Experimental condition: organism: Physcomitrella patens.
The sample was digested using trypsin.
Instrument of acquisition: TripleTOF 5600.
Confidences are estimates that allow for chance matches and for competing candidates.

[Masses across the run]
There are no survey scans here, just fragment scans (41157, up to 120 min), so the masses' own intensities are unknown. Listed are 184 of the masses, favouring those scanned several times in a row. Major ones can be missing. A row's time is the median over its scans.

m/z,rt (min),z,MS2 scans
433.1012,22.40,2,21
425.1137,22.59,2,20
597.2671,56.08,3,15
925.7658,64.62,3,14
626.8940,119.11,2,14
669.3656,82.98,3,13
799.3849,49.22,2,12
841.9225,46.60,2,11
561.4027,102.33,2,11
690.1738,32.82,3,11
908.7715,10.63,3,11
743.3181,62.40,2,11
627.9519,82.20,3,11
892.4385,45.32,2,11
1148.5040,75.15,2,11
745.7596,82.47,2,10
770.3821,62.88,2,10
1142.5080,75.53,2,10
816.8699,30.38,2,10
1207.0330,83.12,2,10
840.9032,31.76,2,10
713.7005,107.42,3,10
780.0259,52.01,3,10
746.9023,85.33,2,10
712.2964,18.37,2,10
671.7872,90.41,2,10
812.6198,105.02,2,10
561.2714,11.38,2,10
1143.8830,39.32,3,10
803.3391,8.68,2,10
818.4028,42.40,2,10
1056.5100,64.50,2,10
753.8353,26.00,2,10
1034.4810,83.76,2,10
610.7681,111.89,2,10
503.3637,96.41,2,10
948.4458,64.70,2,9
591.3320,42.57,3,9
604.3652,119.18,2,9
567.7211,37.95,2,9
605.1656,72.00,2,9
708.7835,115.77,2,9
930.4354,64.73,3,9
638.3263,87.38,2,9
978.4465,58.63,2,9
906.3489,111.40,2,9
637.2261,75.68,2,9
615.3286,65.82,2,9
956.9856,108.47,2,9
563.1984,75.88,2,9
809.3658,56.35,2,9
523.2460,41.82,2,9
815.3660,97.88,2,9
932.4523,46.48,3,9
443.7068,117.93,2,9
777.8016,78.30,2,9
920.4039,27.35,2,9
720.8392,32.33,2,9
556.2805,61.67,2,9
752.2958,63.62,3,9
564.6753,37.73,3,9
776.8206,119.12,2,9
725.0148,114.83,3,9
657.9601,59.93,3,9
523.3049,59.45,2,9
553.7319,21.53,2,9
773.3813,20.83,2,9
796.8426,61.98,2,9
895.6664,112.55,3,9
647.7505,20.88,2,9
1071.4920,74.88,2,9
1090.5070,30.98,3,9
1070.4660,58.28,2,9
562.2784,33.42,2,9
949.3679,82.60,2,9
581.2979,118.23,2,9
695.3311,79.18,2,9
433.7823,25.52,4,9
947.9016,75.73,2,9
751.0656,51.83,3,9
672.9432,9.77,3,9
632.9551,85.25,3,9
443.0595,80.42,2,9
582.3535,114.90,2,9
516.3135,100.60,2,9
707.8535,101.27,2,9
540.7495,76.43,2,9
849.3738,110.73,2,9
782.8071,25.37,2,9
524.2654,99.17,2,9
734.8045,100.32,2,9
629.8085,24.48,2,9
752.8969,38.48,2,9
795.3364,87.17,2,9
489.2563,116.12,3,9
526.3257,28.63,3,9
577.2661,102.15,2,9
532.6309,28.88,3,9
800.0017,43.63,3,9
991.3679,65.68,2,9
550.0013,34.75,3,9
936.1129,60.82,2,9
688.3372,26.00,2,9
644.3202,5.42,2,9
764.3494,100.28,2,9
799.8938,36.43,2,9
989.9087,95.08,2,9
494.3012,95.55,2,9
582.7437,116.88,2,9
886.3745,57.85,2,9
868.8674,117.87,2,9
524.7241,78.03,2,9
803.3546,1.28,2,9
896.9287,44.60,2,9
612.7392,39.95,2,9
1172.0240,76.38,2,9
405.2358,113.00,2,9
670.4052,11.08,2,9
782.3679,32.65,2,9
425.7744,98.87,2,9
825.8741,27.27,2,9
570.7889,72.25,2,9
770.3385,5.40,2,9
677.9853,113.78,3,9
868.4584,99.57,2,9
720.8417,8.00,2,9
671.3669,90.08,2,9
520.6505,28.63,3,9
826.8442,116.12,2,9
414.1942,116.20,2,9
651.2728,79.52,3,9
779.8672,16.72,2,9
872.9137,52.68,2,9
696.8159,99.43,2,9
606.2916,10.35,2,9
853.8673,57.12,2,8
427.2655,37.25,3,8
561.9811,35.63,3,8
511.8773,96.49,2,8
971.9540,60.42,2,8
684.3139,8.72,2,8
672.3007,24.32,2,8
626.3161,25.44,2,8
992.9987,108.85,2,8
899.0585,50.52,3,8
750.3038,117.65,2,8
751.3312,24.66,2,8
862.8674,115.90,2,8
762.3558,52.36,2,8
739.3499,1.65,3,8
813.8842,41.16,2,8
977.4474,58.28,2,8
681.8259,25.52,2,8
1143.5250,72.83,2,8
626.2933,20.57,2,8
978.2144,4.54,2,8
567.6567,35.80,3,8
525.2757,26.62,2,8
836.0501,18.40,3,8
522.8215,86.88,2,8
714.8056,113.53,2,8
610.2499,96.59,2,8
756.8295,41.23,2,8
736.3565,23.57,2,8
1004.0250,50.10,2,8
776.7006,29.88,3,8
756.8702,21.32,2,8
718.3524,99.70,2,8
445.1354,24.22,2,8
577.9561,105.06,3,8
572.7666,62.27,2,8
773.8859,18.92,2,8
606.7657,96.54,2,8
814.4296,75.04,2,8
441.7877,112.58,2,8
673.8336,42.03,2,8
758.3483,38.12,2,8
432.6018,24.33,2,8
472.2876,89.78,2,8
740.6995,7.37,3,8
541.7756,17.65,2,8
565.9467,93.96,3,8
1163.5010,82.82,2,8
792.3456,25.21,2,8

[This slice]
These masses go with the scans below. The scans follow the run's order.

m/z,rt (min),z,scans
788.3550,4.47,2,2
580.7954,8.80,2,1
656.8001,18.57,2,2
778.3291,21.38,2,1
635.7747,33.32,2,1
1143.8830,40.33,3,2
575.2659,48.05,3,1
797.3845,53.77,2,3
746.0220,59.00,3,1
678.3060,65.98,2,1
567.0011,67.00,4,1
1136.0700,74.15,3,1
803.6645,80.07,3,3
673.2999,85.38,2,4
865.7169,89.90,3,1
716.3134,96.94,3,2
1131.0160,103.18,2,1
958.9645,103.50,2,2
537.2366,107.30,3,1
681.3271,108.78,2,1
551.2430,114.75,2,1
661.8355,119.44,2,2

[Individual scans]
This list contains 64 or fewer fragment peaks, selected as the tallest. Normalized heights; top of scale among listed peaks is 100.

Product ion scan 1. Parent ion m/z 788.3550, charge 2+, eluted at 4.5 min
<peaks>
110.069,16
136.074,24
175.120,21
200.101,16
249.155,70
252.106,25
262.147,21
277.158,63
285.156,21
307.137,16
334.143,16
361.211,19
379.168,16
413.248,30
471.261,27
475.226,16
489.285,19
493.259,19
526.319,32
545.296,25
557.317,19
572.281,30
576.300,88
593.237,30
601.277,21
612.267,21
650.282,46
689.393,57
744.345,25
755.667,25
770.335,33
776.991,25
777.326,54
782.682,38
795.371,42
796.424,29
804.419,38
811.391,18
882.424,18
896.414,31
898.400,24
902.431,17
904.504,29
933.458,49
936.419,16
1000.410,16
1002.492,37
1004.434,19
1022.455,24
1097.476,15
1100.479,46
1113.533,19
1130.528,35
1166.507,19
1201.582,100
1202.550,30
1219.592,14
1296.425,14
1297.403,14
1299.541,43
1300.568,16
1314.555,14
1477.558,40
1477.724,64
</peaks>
Assigned peaks:
* 175.120 = y1 +R
* 262.147 = y2 +S
* 489.285 = y4 +QV
* 576.300 = y5 +S
* 689.393 = y6 +L
* 804.419 = y7 +D
* 933.458 = y8 +E
* 1100.479 = y9 +S(+79.97)
* 1299.541 = y11 +AQ
* 650.282 = y11^2
* 277.158 = b2 +IY
* 1000.410 = b8
* 1314.555 = b11 +SQV
* 471.261 = y4-H2O
* 1002.492 = y9-H3PO4
* 1130.528 = y10-H3PO4
* 1201.582 = y11-H3PO4
* 902.431 = b8-H3PO4
* 249.155 = a2
* 200.101 = int AQ
* 136.074 = Imm-Y
Likeliest peptide: IYAQS(+79.97)EDLSQVSR
Assignment confidence: 99%

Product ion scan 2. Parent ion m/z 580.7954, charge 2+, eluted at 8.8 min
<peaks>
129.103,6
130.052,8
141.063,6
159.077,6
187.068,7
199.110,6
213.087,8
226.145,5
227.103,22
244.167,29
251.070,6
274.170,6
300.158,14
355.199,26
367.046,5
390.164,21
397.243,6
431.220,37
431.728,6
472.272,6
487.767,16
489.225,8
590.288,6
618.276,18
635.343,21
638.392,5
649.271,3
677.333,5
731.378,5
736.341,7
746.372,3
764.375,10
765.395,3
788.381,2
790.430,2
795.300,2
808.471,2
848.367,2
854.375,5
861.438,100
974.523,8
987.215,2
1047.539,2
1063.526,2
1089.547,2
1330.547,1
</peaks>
Assigned peaks:
* 244.167 = y2 +PK
* 472.272 = y4 +VE
* 635.343 = y5 +Y
* 764.375 = y6 +E
* 861.438 = y7 +P
* 431.220 = y7^2
* 974.523 = y8 +L
* 487.767 = y8^2
* 1089.547 = y9 +D
* 187.068 = b2 +AD
* 300.158 = b3 +L
* 788.381 = b7
* 129.103 = y1-H2O
* 355.199 = y3-H2O
* 746.372 = y6-H2O
* 159.077 = a2
* 199.110 = int PE-CO
* 227.103 = int PE
* 390.164 = int PEY
* 618.276 = int PEYVE
Likeliest peptide: ADLPEYVEPK
Assignment confidence: 99%

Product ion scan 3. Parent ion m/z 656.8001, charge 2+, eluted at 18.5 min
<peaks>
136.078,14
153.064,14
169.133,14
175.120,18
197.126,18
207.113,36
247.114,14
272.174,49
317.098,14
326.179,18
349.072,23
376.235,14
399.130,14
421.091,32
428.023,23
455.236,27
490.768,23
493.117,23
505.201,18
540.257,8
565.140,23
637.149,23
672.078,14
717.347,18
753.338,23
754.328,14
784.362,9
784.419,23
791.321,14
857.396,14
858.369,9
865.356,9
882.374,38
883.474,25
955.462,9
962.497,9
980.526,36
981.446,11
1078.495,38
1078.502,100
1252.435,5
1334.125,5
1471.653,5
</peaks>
Assigned peaks:
* 175.120 = y1 +R
* 272.174 = y2 +P
* 753.338 = y6
* 882.374 = y7 +E
* 981.446 = y8 +V
* 1078.495 = y9 +P
* 455.236 = y4-H3PO4
* 865.356 = y7-NH3
* 883.474 = y8-H3PO4
* 980.526 = y9-H3PO4
* 490.768 = y9-H3PO4^2
* 857.396 = b8-NH3
* 207.113 = a2
Likeliest peptide: SFPVESINS(+79.97)PR
Assignment confidence: 98%

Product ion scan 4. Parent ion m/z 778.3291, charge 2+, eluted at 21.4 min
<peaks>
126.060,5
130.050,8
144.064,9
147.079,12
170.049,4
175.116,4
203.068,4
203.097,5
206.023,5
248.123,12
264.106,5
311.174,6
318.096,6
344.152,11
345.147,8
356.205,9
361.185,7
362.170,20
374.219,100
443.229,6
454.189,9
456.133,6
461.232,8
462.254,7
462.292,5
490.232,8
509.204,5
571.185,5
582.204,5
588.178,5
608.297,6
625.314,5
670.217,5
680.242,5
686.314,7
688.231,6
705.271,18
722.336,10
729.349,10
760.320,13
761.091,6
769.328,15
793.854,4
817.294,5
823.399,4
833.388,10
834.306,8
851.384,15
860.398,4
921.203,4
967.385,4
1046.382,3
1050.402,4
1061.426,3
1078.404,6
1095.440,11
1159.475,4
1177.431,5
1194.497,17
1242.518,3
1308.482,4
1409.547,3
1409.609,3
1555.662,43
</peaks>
Assigned peaks:
* 147.079 = y1 +Q
* 248.123 = y2 +T
* 362.170 = y3 +N
* 461.232 = y4 +V
* 608.297 = y5 +F
* 722.336 = y6 +N
* 851.384 = y7 +E
* 203.068 = b2 +SD
* 318.096 = b3 +D
* 705.271 = b7
* 834.306 = b8 +E
* 1095.440 = b10 +NF
* 1194.497 = b11 +V
* 1409.609 = b13 +NT
* 130.050 = y1-NH3
* 344.152 = y3-H2O
* 345.147 = y3-NH3
* 443.229 = y4-H2O
* 833.388 = y7-H2O
* 688.231 = b7-NH3
* 817.294 = b8-NH3
* 1078.404 = b10-NH3
* 769.328 = p-H2O^2
* 1555.662 = p
* 490.232 = int VENF
Likeliest peptide: SDDSSNVENFVNTQ
Assignment confidence: 99%

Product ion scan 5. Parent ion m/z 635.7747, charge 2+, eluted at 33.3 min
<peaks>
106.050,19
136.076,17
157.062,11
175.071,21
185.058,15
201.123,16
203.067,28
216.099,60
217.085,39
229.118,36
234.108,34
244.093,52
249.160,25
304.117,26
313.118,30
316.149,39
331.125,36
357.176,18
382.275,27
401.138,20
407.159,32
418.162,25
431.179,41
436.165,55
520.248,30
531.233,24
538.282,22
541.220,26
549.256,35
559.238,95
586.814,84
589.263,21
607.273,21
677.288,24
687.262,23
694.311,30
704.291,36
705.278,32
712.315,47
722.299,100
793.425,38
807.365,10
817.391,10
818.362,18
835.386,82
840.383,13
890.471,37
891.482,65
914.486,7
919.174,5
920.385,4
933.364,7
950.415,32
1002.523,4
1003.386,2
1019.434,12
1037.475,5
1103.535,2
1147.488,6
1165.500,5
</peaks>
Assigned peaks:
* 106.050 = y1 +S
* 234.108 = y2 +Q
* 436.165 = y4 +DS
* 549.256 = y5 +I
* 712.315 = y6 +Y
* 840.383 = y7 +Q
* 203.067 = b2 +SD
* 316.149 = b3 +L
* 431.179 = b4 +D
* 559.238 = b5 +Q
* 722.299 = b6 +Y
* 835.386 = b7 +I
* 950.415 = b8 +D
* 1165.500 = b10 +SQ
* 216.099 = y2-H2O
* 217.085 = y2-NH3
* 304.117 = y3-NH3
* 418.162 = y4-H2O
* 531.233 = y5-H2O
* 694.311 = y6-H2O
* 185.058 = b2-H2O
* 541.220 = b5-H2O
* 704.291 = b6-H2O
* 705.278 = b6-NH3
* 818.362 = b7-NH3
* 1019.434 = b9-H2O
* 1147.488 = b10-H2O
* 175.071 = a2
* 201.123 = int DL-CO
* 229.118 = int DL
* 244.093 = int DQ
* 331.125 = int DSQ
* 357.176 = int LDQ
* 407.159 = int DQY
* 136.076 = Imm-Y
Likeliest peptide: SDLDQYIDSQS
Assignment confidence: 99%

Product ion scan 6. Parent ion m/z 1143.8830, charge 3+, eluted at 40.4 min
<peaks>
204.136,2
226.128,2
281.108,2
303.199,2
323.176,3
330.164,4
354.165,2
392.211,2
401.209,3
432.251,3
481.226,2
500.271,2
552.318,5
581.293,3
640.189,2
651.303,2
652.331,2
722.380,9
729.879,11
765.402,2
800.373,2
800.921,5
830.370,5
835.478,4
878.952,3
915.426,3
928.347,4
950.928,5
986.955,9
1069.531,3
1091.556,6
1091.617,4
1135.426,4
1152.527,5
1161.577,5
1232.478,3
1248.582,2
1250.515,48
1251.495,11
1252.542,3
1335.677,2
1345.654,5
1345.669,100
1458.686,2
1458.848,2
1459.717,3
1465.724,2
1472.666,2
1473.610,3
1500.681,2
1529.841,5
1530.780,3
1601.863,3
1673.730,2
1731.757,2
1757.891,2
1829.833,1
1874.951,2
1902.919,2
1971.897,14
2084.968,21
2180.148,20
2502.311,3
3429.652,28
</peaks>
Assigned peaks:
* 204.136 = y2 +GK
* 303.199 = y3 +V
* 432.251 = y4 +E
* 1161.577 = y10
* 581.293 = y10^2
* 1345.669 = y12 +PS
* 729.879 = y13^2 +L
* 765.402 = y14^2 +A
* 800.921 = y15^2 +A
* 878.952 = y17^2 +GV
* 2180.148 = y21
* 2502.311 = y24 +PPQ
* 330.164 = b3 +SLE
* 401.209 = b4 +A
* 500.271 = b5 +V
* 928.347 = b8 +M(+15.99)NS(+79.97)
* 1250.515 = b11 +PPQ
* 1673.730 = b15
* 1829.833 = b17 +GV
* 1971.897 = b19 +AA
* 2084.968 = b20 +L
* 830.370 = b8-H3PO4
* 1152.527 = b11-H3PO4
* 1232.478 = b11-H2O
* 3429.652 = p
Likeliest peptide: SLEAVM(+15.99)NS(+79.97)PPQPPTQGVAALPSPEELFNEVGK
Assignment confidence: 90%

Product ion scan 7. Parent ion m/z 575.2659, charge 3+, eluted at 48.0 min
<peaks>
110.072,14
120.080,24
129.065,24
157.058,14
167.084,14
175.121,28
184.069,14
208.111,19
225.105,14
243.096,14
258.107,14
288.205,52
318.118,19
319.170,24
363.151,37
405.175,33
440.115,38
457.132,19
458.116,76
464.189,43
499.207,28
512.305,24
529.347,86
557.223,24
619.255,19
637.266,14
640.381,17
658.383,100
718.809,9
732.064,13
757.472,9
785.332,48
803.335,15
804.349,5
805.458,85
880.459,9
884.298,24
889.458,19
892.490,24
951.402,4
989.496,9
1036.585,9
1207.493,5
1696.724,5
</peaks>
Assigned peaks:
* 175.121 = y1 +R
* 288.205 = y2 +I
* 529.347 = y4 +QL
* 658.383 = y5 +E
* 805.458 = y6 +F
* 892.490 = y7 +S
* 718.809 = b12^2
* 640.381 = y5-H2O
* 464.189 = b4-NH3
* 637.266 = b6-H3PO4
* 258.107 = int EQ
* 405.175 = int FEQ
* 110.072 = Imm-H
* 120.080 = Imm-F
Likeliest peptide: QNHTSS(+79.97)PSFEQLIR
Assignment confidence: 70%
Also possible: QNHTS(+79.97)SPSFEQLIR, 25%

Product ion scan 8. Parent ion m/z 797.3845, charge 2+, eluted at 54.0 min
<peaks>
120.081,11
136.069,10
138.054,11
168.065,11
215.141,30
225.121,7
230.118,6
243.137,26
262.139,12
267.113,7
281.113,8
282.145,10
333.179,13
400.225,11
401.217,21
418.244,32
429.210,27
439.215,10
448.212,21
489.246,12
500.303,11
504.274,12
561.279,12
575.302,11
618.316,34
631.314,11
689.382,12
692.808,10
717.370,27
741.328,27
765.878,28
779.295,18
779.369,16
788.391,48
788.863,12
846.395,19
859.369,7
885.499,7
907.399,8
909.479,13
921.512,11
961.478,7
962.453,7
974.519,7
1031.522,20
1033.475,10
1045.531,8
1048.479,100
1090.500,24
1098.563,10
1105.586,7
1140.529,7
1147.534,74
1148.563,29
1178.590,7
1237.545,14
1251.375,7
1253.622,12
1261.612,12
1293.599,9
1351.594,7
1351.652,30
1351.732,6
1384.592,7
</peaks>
Assigned peaks:
* 262.139 = y2 +DK
* 333.179 = y3 +A
* 448.212 = y4 +D
* 561.279 = y5 +L
* 618.316 = y6 +G
* 717.370 = y7 +V
* 1048.479 = y10 +SDE
* 1147.534 = y11 +V
* 1351.652 = y13 +GF
* 243.137 = b2 +EI
* 1033.475 = b10
* 1261.612 = b12 +LD
* 225.121 = b2-H2O
* 282.145 = b3-H2O
* 429.210 = b4-H2O
* 859.369 = b8-H2O
* 215.141 = a2
* 788.391 = p-H2O^2
* 788.863 = p-NH3^2
* 120.081 = Imm-F
Likeliest peptide: EIGFVSDEVGLDADK
Assignment confidence: 99%

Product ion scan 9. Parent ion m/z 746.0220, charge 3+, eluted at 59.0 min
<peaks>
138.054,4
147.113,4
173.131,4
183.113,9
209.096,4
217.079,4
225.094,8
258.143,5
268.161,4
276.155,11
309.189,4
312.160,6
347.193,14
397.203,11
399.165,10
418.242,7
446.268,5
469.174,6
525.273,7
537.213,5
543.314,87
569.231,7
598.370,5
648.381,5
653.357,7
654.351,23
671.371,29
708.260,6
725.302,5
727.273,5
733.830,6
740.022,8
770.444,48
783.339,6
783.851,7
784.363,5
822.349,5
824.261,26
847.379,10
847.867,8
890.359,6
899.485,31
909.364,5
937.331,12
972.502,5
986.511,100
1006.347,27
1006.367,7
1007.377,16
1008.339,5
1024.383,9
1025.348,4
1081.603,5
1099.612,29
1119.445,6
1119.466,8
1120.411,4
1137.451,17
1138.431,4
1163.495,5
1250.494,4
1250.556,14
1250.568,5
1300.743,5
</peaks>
Assigned peaks:
* 147.113 = y1 +K
* 276.155 = y2 +E
* 347.193 = y3 +A
* 446.268 = y4 +V
* 543.314 = y5 +P
* 671.371 = y6 +Q
* 770.444 = y7 +V
* 899.485 = y8 +E
* 986.511 = y9 +S
* 1099.612 = y10 +L
* 225.094 = b2 +SH
* 399.165 = b4 +SS
* 824.261 = b8
* 937.331 = b9 +I
* 469.174 = b9^2
* 1024.383 = b10 +S
* 1137.451 = b11 +L
* 569.231 = b11^2
* 1250.556 = b12 +L
* 783.339 = b15^2 +SEV
* 847.379 = b16^2 +Q
* 258.143 = y2-H2O
* 653.357 = y6-H2O
* 654.351 = y6-NH3
* 1081.603 = y10-H2O
* 1006.367 = b10-H2O
* 1119.445 = b11-H2O
* 1120.411 = b11-NH3
* 725.302 = b14-NH3^2
* 740.022 = p-H2O^3
Likeliest peptide: SHSSS(+79.97)SGNISLLSEVQPVAEK
Assignment confidence: 45%
Also possible: SHSSSS(+79.97)GNISLLSEVQPVAEK, 35%; SHS(+79.97)SSSGNISLLSEVQPVAEK, 10%; SHSS(+79.97)SSGNISLLSEVQPVAEK, 10%

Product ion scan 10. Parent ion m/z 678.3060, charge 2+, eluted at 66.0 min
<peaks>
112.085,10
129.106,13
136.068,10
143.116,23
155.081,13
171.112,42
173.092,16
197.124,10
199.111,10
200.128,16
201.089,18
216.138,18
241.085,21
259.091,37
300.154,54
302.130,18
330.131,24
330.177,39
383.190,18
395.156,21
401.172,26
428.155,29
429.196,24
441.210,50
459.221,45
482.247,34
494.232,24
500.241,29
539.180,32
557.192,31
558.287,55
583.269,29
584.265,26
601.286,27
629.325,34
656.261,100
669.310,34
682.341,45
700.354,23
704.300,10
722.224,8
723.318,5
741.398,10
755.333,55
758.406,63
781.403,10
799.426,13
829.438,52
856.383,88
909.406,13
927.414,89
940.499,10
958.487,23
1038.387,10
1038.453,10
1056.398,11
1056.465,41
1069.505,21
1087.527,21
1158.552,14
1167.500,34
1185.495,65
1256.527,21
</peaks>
Assigned peaks:
* 428.155 = y3 +NS(+79.97)K
* 557.192 = y4 +E
* 656.261 = y5 +V
* 755.333 = y6 +V
* 856.383 = y7 +T
* 927.414 = y8 +A
* 1056.465 = y9 +E
* 1185.495 = y10 +E
* 1256.527 = y11 +A
* 171.112 = b2 +VA
* 300.154 = b3 +E
* 429.196 = b4 +E
* 500.241 = b5 +A
* 601.286 = b6 +T
* 700.354 = b7 +V
* 799.426 = b8 +V
* 216.138 = y2-H3PO4
* 330.177 = y3-H3PO4
* 459.221 = y4-H3PO4
* 539.180 = y4-H2O
* 558.287 = y5-H3PO4
* 758.406 = y7-H3PO4
* 829.438 = y8-H3PO4
* 909.406 = y8-H2O
* 958.487 = y9-H3PO4
* 1038.453 = y9-H2O
* 1087.527 = y10-H3PO4
* 1167.500 = y10-H2O
* 1158.552 = y11-H3PO4
* 583.269 = b6-H2O
* 682.341 = b7-H2O
* 781.403 = b8-H2O
* 143.116 = a2
* 629.325 = p-H3PO4^2
* 669.310 = p-H2O^2
* 155.081 = int AT-H2O
* 173.092 = int AT
* 259.091 = int EE
* 330.131 = int AEE
Likeliest peptide: VAEEATVVENS(+79.97)K
Assignment confidence: 99%

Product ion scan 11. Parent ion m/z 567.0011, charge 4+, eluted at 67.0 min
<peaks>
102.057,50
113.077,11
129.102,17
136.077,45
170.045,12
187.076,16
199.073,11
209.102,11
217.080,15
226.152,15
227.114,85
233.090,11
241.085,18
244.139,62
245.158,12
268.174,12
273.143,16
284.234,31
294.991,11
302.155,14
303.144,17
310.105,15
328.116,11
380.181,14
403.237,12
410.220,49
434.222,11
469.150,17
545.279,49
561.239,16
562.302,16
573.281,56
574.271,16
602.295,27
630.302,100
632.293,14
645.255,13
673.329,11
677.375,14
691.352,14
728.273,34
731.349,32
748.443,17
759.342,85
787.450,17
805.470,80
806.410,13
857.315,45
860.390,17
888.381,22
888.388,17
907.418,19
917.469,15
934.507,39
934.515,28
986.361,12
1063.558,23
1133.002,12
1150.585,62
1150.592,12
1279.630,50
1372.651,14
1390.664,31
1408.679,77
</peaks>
Assigned peaks:
* 748.443 = y6
* 805.470 = y7 +G
* 403.237 = y7^2
* 934.507 = y8 +E
* 1063.558 = y9 +E
* 1150.585 = y10 +S
* 1279.630 = y11 +E
* 1408.679 = y12 +E
* 244.139 = b2 +SR
* 728.273 = b6
* 857.315 = b7 +E
* 986.361 = b8 +E
* 129.102 = y1-H2O
* 917.469 = y8-NH3
* 1390.664 = y12-H2O
* 227.114 = b2-NH3
* 410.220 = b4-H3PO4
* 573.281 = b5-H3PO4
* 630.302 = b6-H3PO4
* 759.342 = b7-H3PO4
* 380.181 = b7-H3PO4^2
* 888.381 = b8-H3PO4
* 1133.002 = p^2
* 199.073 = int ES-H2O
* 217.080 = int ES
* 136.077 = Imm-Y
Likeliest peptide: SRPS(+79.97)YGEEESEEGGYRKPK
Assignment confidence: 98%

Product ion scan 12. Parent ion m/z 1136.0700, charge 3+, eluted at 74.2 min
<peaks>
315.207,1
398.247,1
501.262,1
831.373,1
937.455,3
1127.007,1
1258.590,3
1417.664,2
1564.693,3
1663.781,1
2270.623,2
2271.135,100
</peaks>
Assigned peaks: none
Likeliest peptide: unknown

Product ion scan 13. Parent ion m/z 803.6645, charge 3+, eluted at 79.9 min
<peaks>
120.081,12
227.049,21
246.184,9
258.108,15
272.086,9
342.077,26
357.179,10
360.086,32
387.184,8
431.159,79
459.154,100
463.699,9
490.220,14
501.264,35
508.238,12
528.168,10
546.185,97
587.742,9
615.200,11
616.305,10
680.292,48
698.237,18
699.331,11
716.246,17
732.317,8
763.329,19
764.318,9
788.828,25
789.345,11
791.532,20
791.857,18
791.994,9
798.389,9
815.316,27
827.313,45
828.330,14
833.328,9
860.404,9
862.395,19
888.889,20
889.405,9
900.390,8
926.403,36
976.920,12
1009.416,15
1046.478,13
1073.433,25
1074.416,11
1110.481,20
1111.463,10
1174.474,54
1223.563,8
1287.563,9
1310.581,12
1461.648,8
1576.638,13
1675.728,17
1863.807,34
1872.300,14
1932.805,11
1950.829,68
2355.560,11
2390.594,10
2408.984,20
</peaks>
Assigned peaks:
* 763.329 = y12^2
* 490.220 = y8-H3PO4^2
* 2408.984 = p
* 120.081 = Imm-F
Likeliest peptide: MAFC(+57.02)SSLSFTSISS(+79.97)KS(+79.97)NPQK(+42.01)
Assignment confidence: 25%
Also possible: DNLTLWTSDTQGDEAEAGEGGEN, 20%

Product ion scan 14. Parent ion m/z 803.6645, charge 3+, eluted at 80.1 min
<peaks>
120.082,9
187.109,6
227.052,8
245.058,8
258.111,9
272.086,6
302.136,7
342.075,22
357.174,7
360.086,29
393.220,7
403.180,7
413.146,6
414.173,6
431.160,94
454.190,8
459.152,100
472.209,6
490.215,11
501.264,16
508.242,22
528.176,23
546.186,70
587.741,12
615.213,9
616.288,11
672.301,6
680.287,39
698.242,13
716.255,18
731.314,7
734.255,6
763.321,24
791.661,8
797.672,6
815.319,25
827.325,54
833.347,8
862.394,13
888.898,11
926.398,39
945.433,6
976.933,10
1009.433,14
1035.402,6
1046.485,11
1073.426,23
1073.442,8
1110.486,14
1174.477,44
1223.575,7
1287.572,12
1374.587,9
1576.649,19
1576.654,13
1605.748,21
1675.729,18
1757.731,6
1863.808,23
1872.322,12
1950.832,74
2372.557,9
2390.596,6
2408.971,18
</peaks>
Assigned peaks:
* 763.321 = y12^2
* 403.180 = y6-H2O^2
* 490.215 = y8-H3PO4^2
* 797.672 = p-H2O^3
* 120.082 = Imm-F
Likeliest peptide: MAFC(+57.02)SSLSFTSISS(+79.97)KS(+79.97)NPQK(+42.01)
Assignment confidence: 40%
Also possible: (+42.01)-MAFC(+57.02)SSLSFTSIS(+79.97)SKS(+79.97)NPQK, 5%; (+42.01)-MAFC(+57.02)SSLSFTSISS(+79.97)KS(+79.97)NPQK, 5%

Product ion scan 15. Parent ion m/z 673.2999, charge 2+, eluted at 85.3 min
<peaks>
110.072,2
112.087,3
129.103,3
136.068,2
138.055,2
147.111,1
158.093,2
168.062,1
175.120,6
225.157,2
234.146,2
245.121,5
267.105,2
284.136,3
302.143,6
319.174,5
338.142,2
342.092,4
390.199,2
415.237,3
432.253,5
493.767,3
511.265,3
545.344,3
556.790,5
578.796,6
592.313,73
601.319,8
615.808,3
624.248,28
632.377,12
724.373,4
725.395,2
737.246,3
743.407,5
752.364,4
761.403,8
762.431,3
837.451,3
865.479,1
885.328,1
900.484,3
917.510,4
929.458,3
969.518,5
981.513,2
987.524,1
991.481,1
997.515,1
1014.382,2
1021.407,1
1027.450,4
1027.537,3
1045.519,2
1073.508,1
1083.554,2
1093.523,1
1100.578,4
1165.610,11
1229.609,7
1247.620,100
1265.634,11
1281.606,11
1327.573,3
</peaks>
Assigned peaks:
* 175.120 = y1 +R
* 319.174 = y3 +GS
* 545.344 = y5 +LL
* 632.377 = y6 +S
* 158.093 = y1-NH3
* 415.237 = y4-NH3
* 743.407 = y7-H2O
* 1100.578 = y10-H3PO4
* 929.458 = b8-H3PO4
* 1073.508 = b10-H3PO4
* 112.087 = Imm-R-NH3
Likeliest peptide: M(+15.99)NS(+79.97)RESLLGSR
Assignment confidence: 98%

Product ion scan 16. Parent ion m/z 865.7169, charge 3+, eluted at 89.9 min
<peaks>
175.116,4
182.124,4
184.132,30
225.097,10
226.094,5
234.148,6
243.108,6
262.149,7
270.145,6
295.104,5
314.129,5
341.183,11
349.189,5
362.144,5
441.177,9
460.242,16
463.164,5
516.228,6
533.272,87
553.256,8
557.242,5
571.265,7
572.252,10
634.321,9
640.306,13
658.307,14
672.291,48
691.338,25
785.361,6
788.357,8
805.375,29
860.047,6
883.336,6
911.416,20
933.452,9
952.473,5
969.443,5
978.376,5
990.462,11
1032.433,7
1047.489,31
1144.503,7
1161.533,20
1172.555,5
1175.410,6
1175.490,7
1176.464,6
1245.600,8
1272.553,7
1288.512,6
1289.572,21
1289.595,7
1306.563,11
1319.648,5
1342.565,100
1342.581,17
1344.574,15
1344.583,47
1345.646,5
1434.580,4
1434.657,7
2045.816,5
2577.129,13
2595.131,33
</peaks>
Assigned peaks:
* 175.116 = y1 +R
* 262.149 = y2 +S
* 349.189 = y3 +S
* 533.272 = y5 +PS
* 634.321 = y6 +T
* 691.338 = y7 +G
* 805.375 = y8 +N
* 933.452 = y9 +Q
* 990.462 = y10 +G
* 1047.489 = y11 +G
* 1161.533 = y12 +N
* 1289.572 = y13 +Q
* 270.145 = b3 +TPA
* 341.183 = b4 +A
* 571.265 = b6 +TE
* 658.307 = b7 +S
* 1306.563 = b13
* 788.357 = y8-NH3
* 1144.503 = y12-NH3
* 572.252 = y12-H2O^2
* 1272.553 = y13-NH3
* 785.361 = y16-NH3^2
* 553.256 = b6-H2O
* 640.306 = b7-H2O
* 911.416 = b10-H3PO4
* 2045.816 = b21-NH3
* 860.047 = p-NH3^3
* 2595.131 = p
* 243.108 = int QN
Likeliest peptide: TPAATESPSS(+79.97)PSLQNGGQNGTPSSSR
Assignment confidence: 75%
Also possible: TPAATESPS(+79.97)SPSLQNGGQNGTPSSSR, 20%

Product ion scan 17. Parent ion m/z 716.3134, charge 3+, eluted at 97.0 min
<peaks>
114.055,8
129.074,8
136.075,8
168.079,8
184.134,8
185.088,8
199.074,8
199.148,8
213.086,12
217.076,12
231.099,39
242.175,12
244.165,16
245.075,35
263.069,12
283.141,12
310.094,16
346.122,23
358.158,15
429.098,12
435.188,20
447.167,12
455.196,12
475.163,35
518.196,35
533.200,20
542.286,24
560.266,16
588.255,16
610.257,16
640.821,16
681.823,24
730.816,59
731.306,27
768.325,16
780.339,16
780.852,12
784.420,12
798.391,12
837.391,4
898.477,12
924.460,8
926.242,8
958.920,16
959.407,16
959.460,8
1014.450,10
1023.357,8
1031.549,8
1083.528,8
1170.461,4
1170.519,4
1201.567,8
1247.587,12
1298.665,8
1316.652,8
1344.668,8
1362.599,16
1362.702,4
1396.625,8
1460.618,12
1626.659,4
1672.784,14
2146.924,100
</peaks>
Assigned peaks:
* 1014.450 = y8
* 1460.618 = y12
* 730.816 = y12^2
* 780.339 = y13^2 +V
* 1672.784 = y14 +I
* 958.920 = y16^2 +DE
* 231.099 = b2 +TE
* 346.122 = b3 +D
* 475.163 = b4 +E
* 588.255 = b5 +I
* 1362.599 = b12
* 768.325 = y6-NH3
* 1396.625 = y12-CH4SO
* 681.823 = y12-H3PO4^2
* 213.086 = b2-H2O
* 1170.519 = b11-CH4SO
* 2146.924 = p
Likeliest peptide: TEDEIVPSM(+15.99)DTQES(+79.97)SVKR
Assignment confidence: 40%
Also possible: TEDEIVPSM(+15.99)DTQESS(+79.97)VKR, 30%; TEDEIVPSM(+15.99)DT(+79.97)QESSVKR, 15%; TEDEIVPS(+79.97)M(+15.99)DTQESSVKR, 5%

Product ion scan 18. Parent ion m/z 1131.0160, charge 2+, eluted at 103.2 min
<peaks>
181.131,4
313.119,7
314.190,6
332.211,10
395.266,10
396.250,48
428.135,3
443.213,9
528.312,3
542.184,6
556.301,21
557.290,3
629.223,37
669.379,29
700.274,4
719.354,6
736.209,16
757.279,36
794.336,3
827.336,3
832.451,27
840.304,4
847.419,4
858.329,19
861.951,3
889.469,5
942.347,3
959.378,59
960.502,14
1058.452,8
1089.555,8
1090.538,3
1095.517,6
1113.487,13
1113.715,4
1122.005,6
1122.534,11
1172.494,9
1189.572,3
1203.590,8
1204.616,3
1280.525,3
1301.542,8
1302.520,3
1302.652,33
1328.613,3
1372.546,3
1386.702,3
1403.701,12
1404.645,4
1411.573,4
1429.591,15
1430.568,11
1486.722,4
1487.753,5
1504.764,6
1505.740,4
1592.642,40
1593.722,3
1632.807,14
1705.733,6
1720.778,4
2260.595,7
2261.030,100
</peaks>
Assigned peaks:
* 313.119 = y2 +FM(+15.99)
* 542.184 = y4 +ND
* 629.223 = y5 +S
* 700.274 = y6 +A
* 757.279 = y7 +G
* 858.329 = y8 +T
* 959.378 = y9 +T
* 1058.452 = y10 +V
* 1172.494 = y11 +N
* 1301.542 = y12 +E
* 1372.546 = y13 +A
* 1429.591 = y14 +G
* 1592.642 = y15 +Y
* 1705.733 = y16 +I
* 443.213 = b4
* 556.301 = b5 +L
* 669.379 = b6 +I
* 832.451 = b7 +Y
* 889.469 = b8 +G
* 960.502 = b9 +A
* 1089.555 = b10 +E
* 1203.590 = b11 +N
* 1302.652 = b12 +V
* 1403.701 = b13 +T
* 1504.764 = b14 +T
* 1632.807 = b16 +GA
* 794.336 = y8-CH4SO
* 840.304 = y8-H2O
* 942.347 = y9-NH3
* 1411.573 = y14-H2O
* 1386.702 = b13-NH3
* 1486.722 = b14-H2O
* 1487.753 = b14-NH3
* 1122.005 = p-H2O^2
* 2261.030 = p
Likeliest peptide: IAEELIYGAENVTTGASNDFM(+15.99)
Assignment confidence: 99%

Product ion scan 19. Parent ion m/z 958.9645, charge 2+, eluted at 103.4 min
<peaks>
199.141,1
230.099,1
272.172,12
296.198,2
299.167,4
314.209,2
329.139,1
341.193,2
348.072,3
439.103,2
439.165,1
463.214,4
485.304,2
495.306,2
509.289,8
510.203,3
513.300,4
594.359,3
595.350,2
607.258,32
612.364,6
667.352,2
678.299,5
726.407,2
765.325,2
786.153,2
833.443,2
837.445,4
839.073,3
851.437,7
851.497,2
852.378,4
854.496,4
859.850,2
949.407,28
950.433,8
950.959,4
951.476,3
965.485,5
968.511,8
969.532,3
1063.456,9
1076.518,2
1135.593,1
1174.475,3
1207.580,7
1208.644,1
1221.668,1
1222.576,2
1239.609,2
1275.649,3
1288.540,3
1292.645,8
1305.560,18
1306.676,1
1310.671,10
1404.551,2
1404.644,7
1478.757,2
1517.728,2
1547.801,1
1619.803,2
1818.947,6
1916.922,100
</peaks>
Assigned peaks:
* 272.172 = y2 +PR
* 439.165 = y3 +S(+79.97)
* 510.203 = y4 +A
* 607.258 = y5 +P
* 678.299 = y6 +A
* 765.325 = y7 +S
* 852.378 = y8 +S
* 949.407 = y9 +P
* 1063.456 = y10 +N
* 1305.560 = y12 +NQ
* 1404.644 = y13 +V
* 1517.728 = y14 +L
* 299.167 = b3 +VAQ
* 513.300 = b5 +TL
* 612.364 = b6 +V
* 726.407 = b7 +N
* 968.511 = b9 +QN
* 1239.609 = b12 +PSS
* 1310.671 = b13 +A
* 1478.757 = b15 +PA
* 341.193 = y3-H3PO4
* 509.289 = y5-H3PO4
* 667.352 = y7-H3PO4
* 851.437 = y9-H3PO4
* 965.485 = y10-H3PO4
* 1174.475 = y11-NH3
* 1207.580 = y12-H3PO4
* 1288.540 = y12-NH3
* 1306.676 = y13-H3PO4
* 594.359 = b6-H2O
* 595.350 = b6-NH3
* 837.445 = b8-NH3
* 951.476 = b9-NH3
* 1135.593 = b11-NH3
* 1292.645 = b13-H2O
* 1547.801 = b16-H3PO4
* 485.304 = a5
* 950.433 = p-NH3^2
* 1916.922 = p
* 314.209 = int TLV
Likeliest peptide: VAQTLVNQNPSSAPAS(+79.97)PR
Assignment confidence: 99%

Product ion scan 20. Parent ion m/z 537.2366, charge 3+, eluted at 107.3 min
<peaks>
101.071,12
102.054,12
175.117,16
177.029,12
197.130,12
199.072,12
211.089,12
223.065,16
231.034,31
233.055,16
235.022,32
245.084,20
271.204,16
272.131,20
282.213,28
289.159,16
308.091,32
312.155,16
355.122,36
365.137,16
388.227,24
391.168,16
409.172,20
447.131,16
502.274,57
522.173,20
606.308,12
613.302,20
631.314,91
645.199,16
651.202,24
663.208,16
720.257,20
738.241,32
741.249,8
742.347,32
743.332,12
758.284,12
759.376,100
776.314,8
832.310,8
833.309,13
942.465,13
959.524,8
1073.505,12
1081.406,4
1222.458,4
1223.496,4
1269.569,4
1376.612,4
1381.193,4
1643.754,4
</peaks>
Assigned peaks:
* 175.117 = y1 +R
* 289.159 = y2 +N
* 388.227 = y3 +V
* 502.274 = y4 +N
* 631.314 = y5 +E
* 759.376 = y6 +Q
* 522.173 = b2 +C(+305.07)L
* 651.202 = b3 +E
* 738.241 = b4 +S
* 1222.458 = b8
* 272.131 = y2-NH3
* 613.302 = y5-H2O
* 742.347 = y6-NH3
* 942.465 = y8-NH3
* 833.309 = b5-H2O
* 101.071 = Imm-Q
* 102.054 = Imm-E
Likeliest peptide: C(+305.07)LESLQENVNR
Assignment confidence: 85%

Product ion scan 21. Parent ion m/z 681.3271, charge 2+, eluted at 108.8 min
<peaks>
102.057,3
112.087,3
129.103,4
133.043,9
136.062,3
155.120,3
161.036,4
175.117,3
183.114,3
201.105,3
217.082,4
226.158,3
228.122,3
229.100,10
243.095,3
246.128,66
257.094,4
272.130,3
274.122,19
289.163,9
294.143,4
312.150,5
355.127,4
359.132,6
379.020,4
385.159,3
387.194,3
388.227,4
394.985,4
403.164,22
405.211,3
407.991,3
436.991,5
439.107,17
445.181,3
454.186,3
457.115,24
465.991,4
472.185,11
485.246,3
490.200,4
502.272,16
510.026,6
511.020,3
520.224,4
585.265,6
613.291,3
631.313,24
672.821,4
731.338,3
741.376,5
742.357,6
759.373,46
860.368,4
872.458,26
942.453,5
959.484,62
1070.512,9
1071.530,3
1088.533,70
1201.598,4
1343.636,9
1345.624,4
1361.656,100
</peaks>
Against scan 20, this peptide measures about 248.05 Da lighter. The peaks in common include scan 20's y1, y2, y3, y4, y5 and y6. Moved by the same mass: scan 20's b2 to 274.122, b3 to 403.164, b4 to 490.200.
Assigned peaks:
* 175.117 = y1 +R
* 289.163 = y2 +N
* 388.227 = y3 +V
* 502.272 = y4 +N
* 631.313 = y5 +E
* 759.373 = y6 +Q
* 872.458 = y7 +L
* 959.484 = y8 +S
* 1088.533 = y9 +E
* 1201.598 = y10 +L
* 274.122 = b2 +C(+57.02)L
* 403.164 = b3 +E
* 490.200 = b4 +S
* 731.338 = b6 +LQ
* 860.368 = b7 +E
* 272.130 = y2-NH3
* 485.246 = y4-NH3
* 742.357 = y6-NH3
* 942.453 = y8-NH3
* 1070.512 = y9-H2O
* 385.159 = b3-H2O
* 472.185 = b4-H2O
* 585.265 = b5-H2O
* 133.043 = a1
* 246.128 = a2
* 672.821 = p-NH3^2
* 217.082 = int ES
* 112.087 = Imm-R-NH3
Likeliest peptide: C(+57.02)LESLQENVNR
Assignment confidence: 99%

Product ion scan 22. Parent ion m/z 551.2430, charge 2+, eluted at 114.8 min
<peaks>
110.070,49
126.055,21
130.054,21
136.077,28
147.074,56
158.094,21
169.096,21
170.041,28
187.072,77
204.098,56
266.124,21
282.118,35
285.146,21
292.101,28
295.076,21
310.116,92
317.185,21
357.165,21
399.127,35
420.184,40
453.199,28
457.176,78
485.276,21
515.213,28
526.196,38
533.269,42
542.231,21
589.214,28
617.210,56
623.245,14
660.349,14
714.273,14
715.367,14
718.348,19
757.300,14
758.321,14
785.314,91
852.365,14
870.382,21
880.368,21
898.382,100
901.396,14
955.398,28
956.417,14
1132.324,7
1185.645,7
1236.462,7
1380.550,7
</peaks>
Assigned peaks:
* 147.074 = y1 +Q
* 204.098 = y2 +G
* 317.185 = y3 +I
* 485.276 = y5 +PA
* 310.116 = b3 +DGH
* 457.176 = b4 +F
* 617.210 = b5 +C(+57.02)
* 714.273 = b6 +P
* 785.314 = b7 +A
* 898.382 = b8 +I
* 955.398 = b9 +G
* 187.072 = y2-NH3
* 292.101 = b3-H2O
* 880.368 = b8-H2O
* 282.118 = a3
* 542.231 = p-H2O^2
* 169.096 = int PA
* 110.070 = Imm-H
Likeliest peptide: DGHFC(+57.02)PAIGQ
Assignment confidence: 99%

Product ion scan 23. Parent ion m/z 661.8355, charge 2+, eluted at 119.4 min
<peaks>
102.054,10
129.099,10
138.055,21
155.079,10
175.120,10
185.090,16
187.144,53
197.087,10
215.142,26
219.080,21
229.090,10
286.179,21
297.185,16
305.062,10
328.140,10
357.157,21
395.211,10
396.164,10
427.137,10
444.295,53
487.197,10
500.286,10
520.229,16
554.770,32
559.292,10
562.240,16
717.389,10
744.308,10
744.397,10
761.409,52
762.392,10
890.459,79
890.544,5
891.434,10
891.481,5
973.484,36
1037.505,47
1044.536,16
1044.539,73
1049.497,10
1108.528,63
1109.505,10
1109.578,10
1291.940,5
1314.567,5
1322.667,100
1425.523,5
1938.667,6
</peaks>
Assigned peaks:
* 175.120 = y1 +R
* 444.295 = y4 +GLV
* 761.409 = y7 +TTD
* 890.459 = y8 +E
* 1037.505 = y9 +M(+15.99)
* 1108.528 = y10 +A
* 554.770 = y10^2
* 215.142 = b2 +TI
* 286.179 = b3 +A
* 1049.497 = b10
* 744.397 = y7-NH3
* 1044.539 = y10-CH4SO
* 187.144 = a2
* 1322.667 = p
* 219.080 = int AM(+15.99)
* 102.054 = Imm-E
Likeliest peptide: TIAM(+15.99)ETTDGLVR
Assignment confidence: 99%

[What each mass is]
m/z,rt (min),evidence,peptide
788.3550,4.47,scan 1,IYAQS(+79.97)EDLSQVSR
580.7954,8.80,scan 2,ADLPEYVEPK
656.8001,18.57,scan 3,SFPVESINS(+79.97)PR
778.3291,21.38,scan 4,SDDSSNVENFVNTQ
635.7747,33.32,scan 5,SDLDQYIDSQS
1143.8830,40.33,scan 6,SLEAVM(+15.99)NS(+79.97)PPQPPTQGVAALPSPEELFNEVGK
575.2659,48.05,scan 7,QNHTSS(+79.97)PSFEQLIR (site uncertain)
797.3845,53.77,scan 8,EIGFVSDEVGLDADK
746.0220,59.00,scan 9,SHSSS(+79.97)SGNISLLSEVQPVAEK (site uncertain)
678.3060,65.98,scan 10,VAEEATVVENS(+79.97)K
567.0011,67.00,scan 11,SRPS(+79.97)YGEEESEEGGYRKPK
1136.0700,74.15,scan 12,not assigned
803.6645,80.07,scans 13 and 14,MAFC(+57.02)SSLSFTSISS(+79.97)KS(+79.97)NPQK(+42.01) (only a guess)
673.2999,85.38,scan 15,M(+15.99)NS(+79.97)RESLLGSR
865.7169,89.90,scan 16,TPAATESPSS(+79.97)PSLQNGGQNGTPSSSR (site uncertain)
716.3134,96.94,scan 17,TEDEIVPSM(+15.99)DTQES(+79.97)SVKR (site uncertain)
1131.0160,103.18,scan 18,IAEELIYGAENVTTGASNDFM(+15.99)
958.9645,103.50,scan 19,VAQTLVNQNPSSAPAS(+79.97)PR
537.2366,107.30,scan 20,C(+305.07)LESLQENVNR
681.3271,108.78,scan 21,C(+57.02)LESLQENVNR
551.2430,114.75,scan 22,DGHFC(+57.02)PAIGQ
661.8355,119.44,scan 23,TIAM(+15.99)ETTDGLVR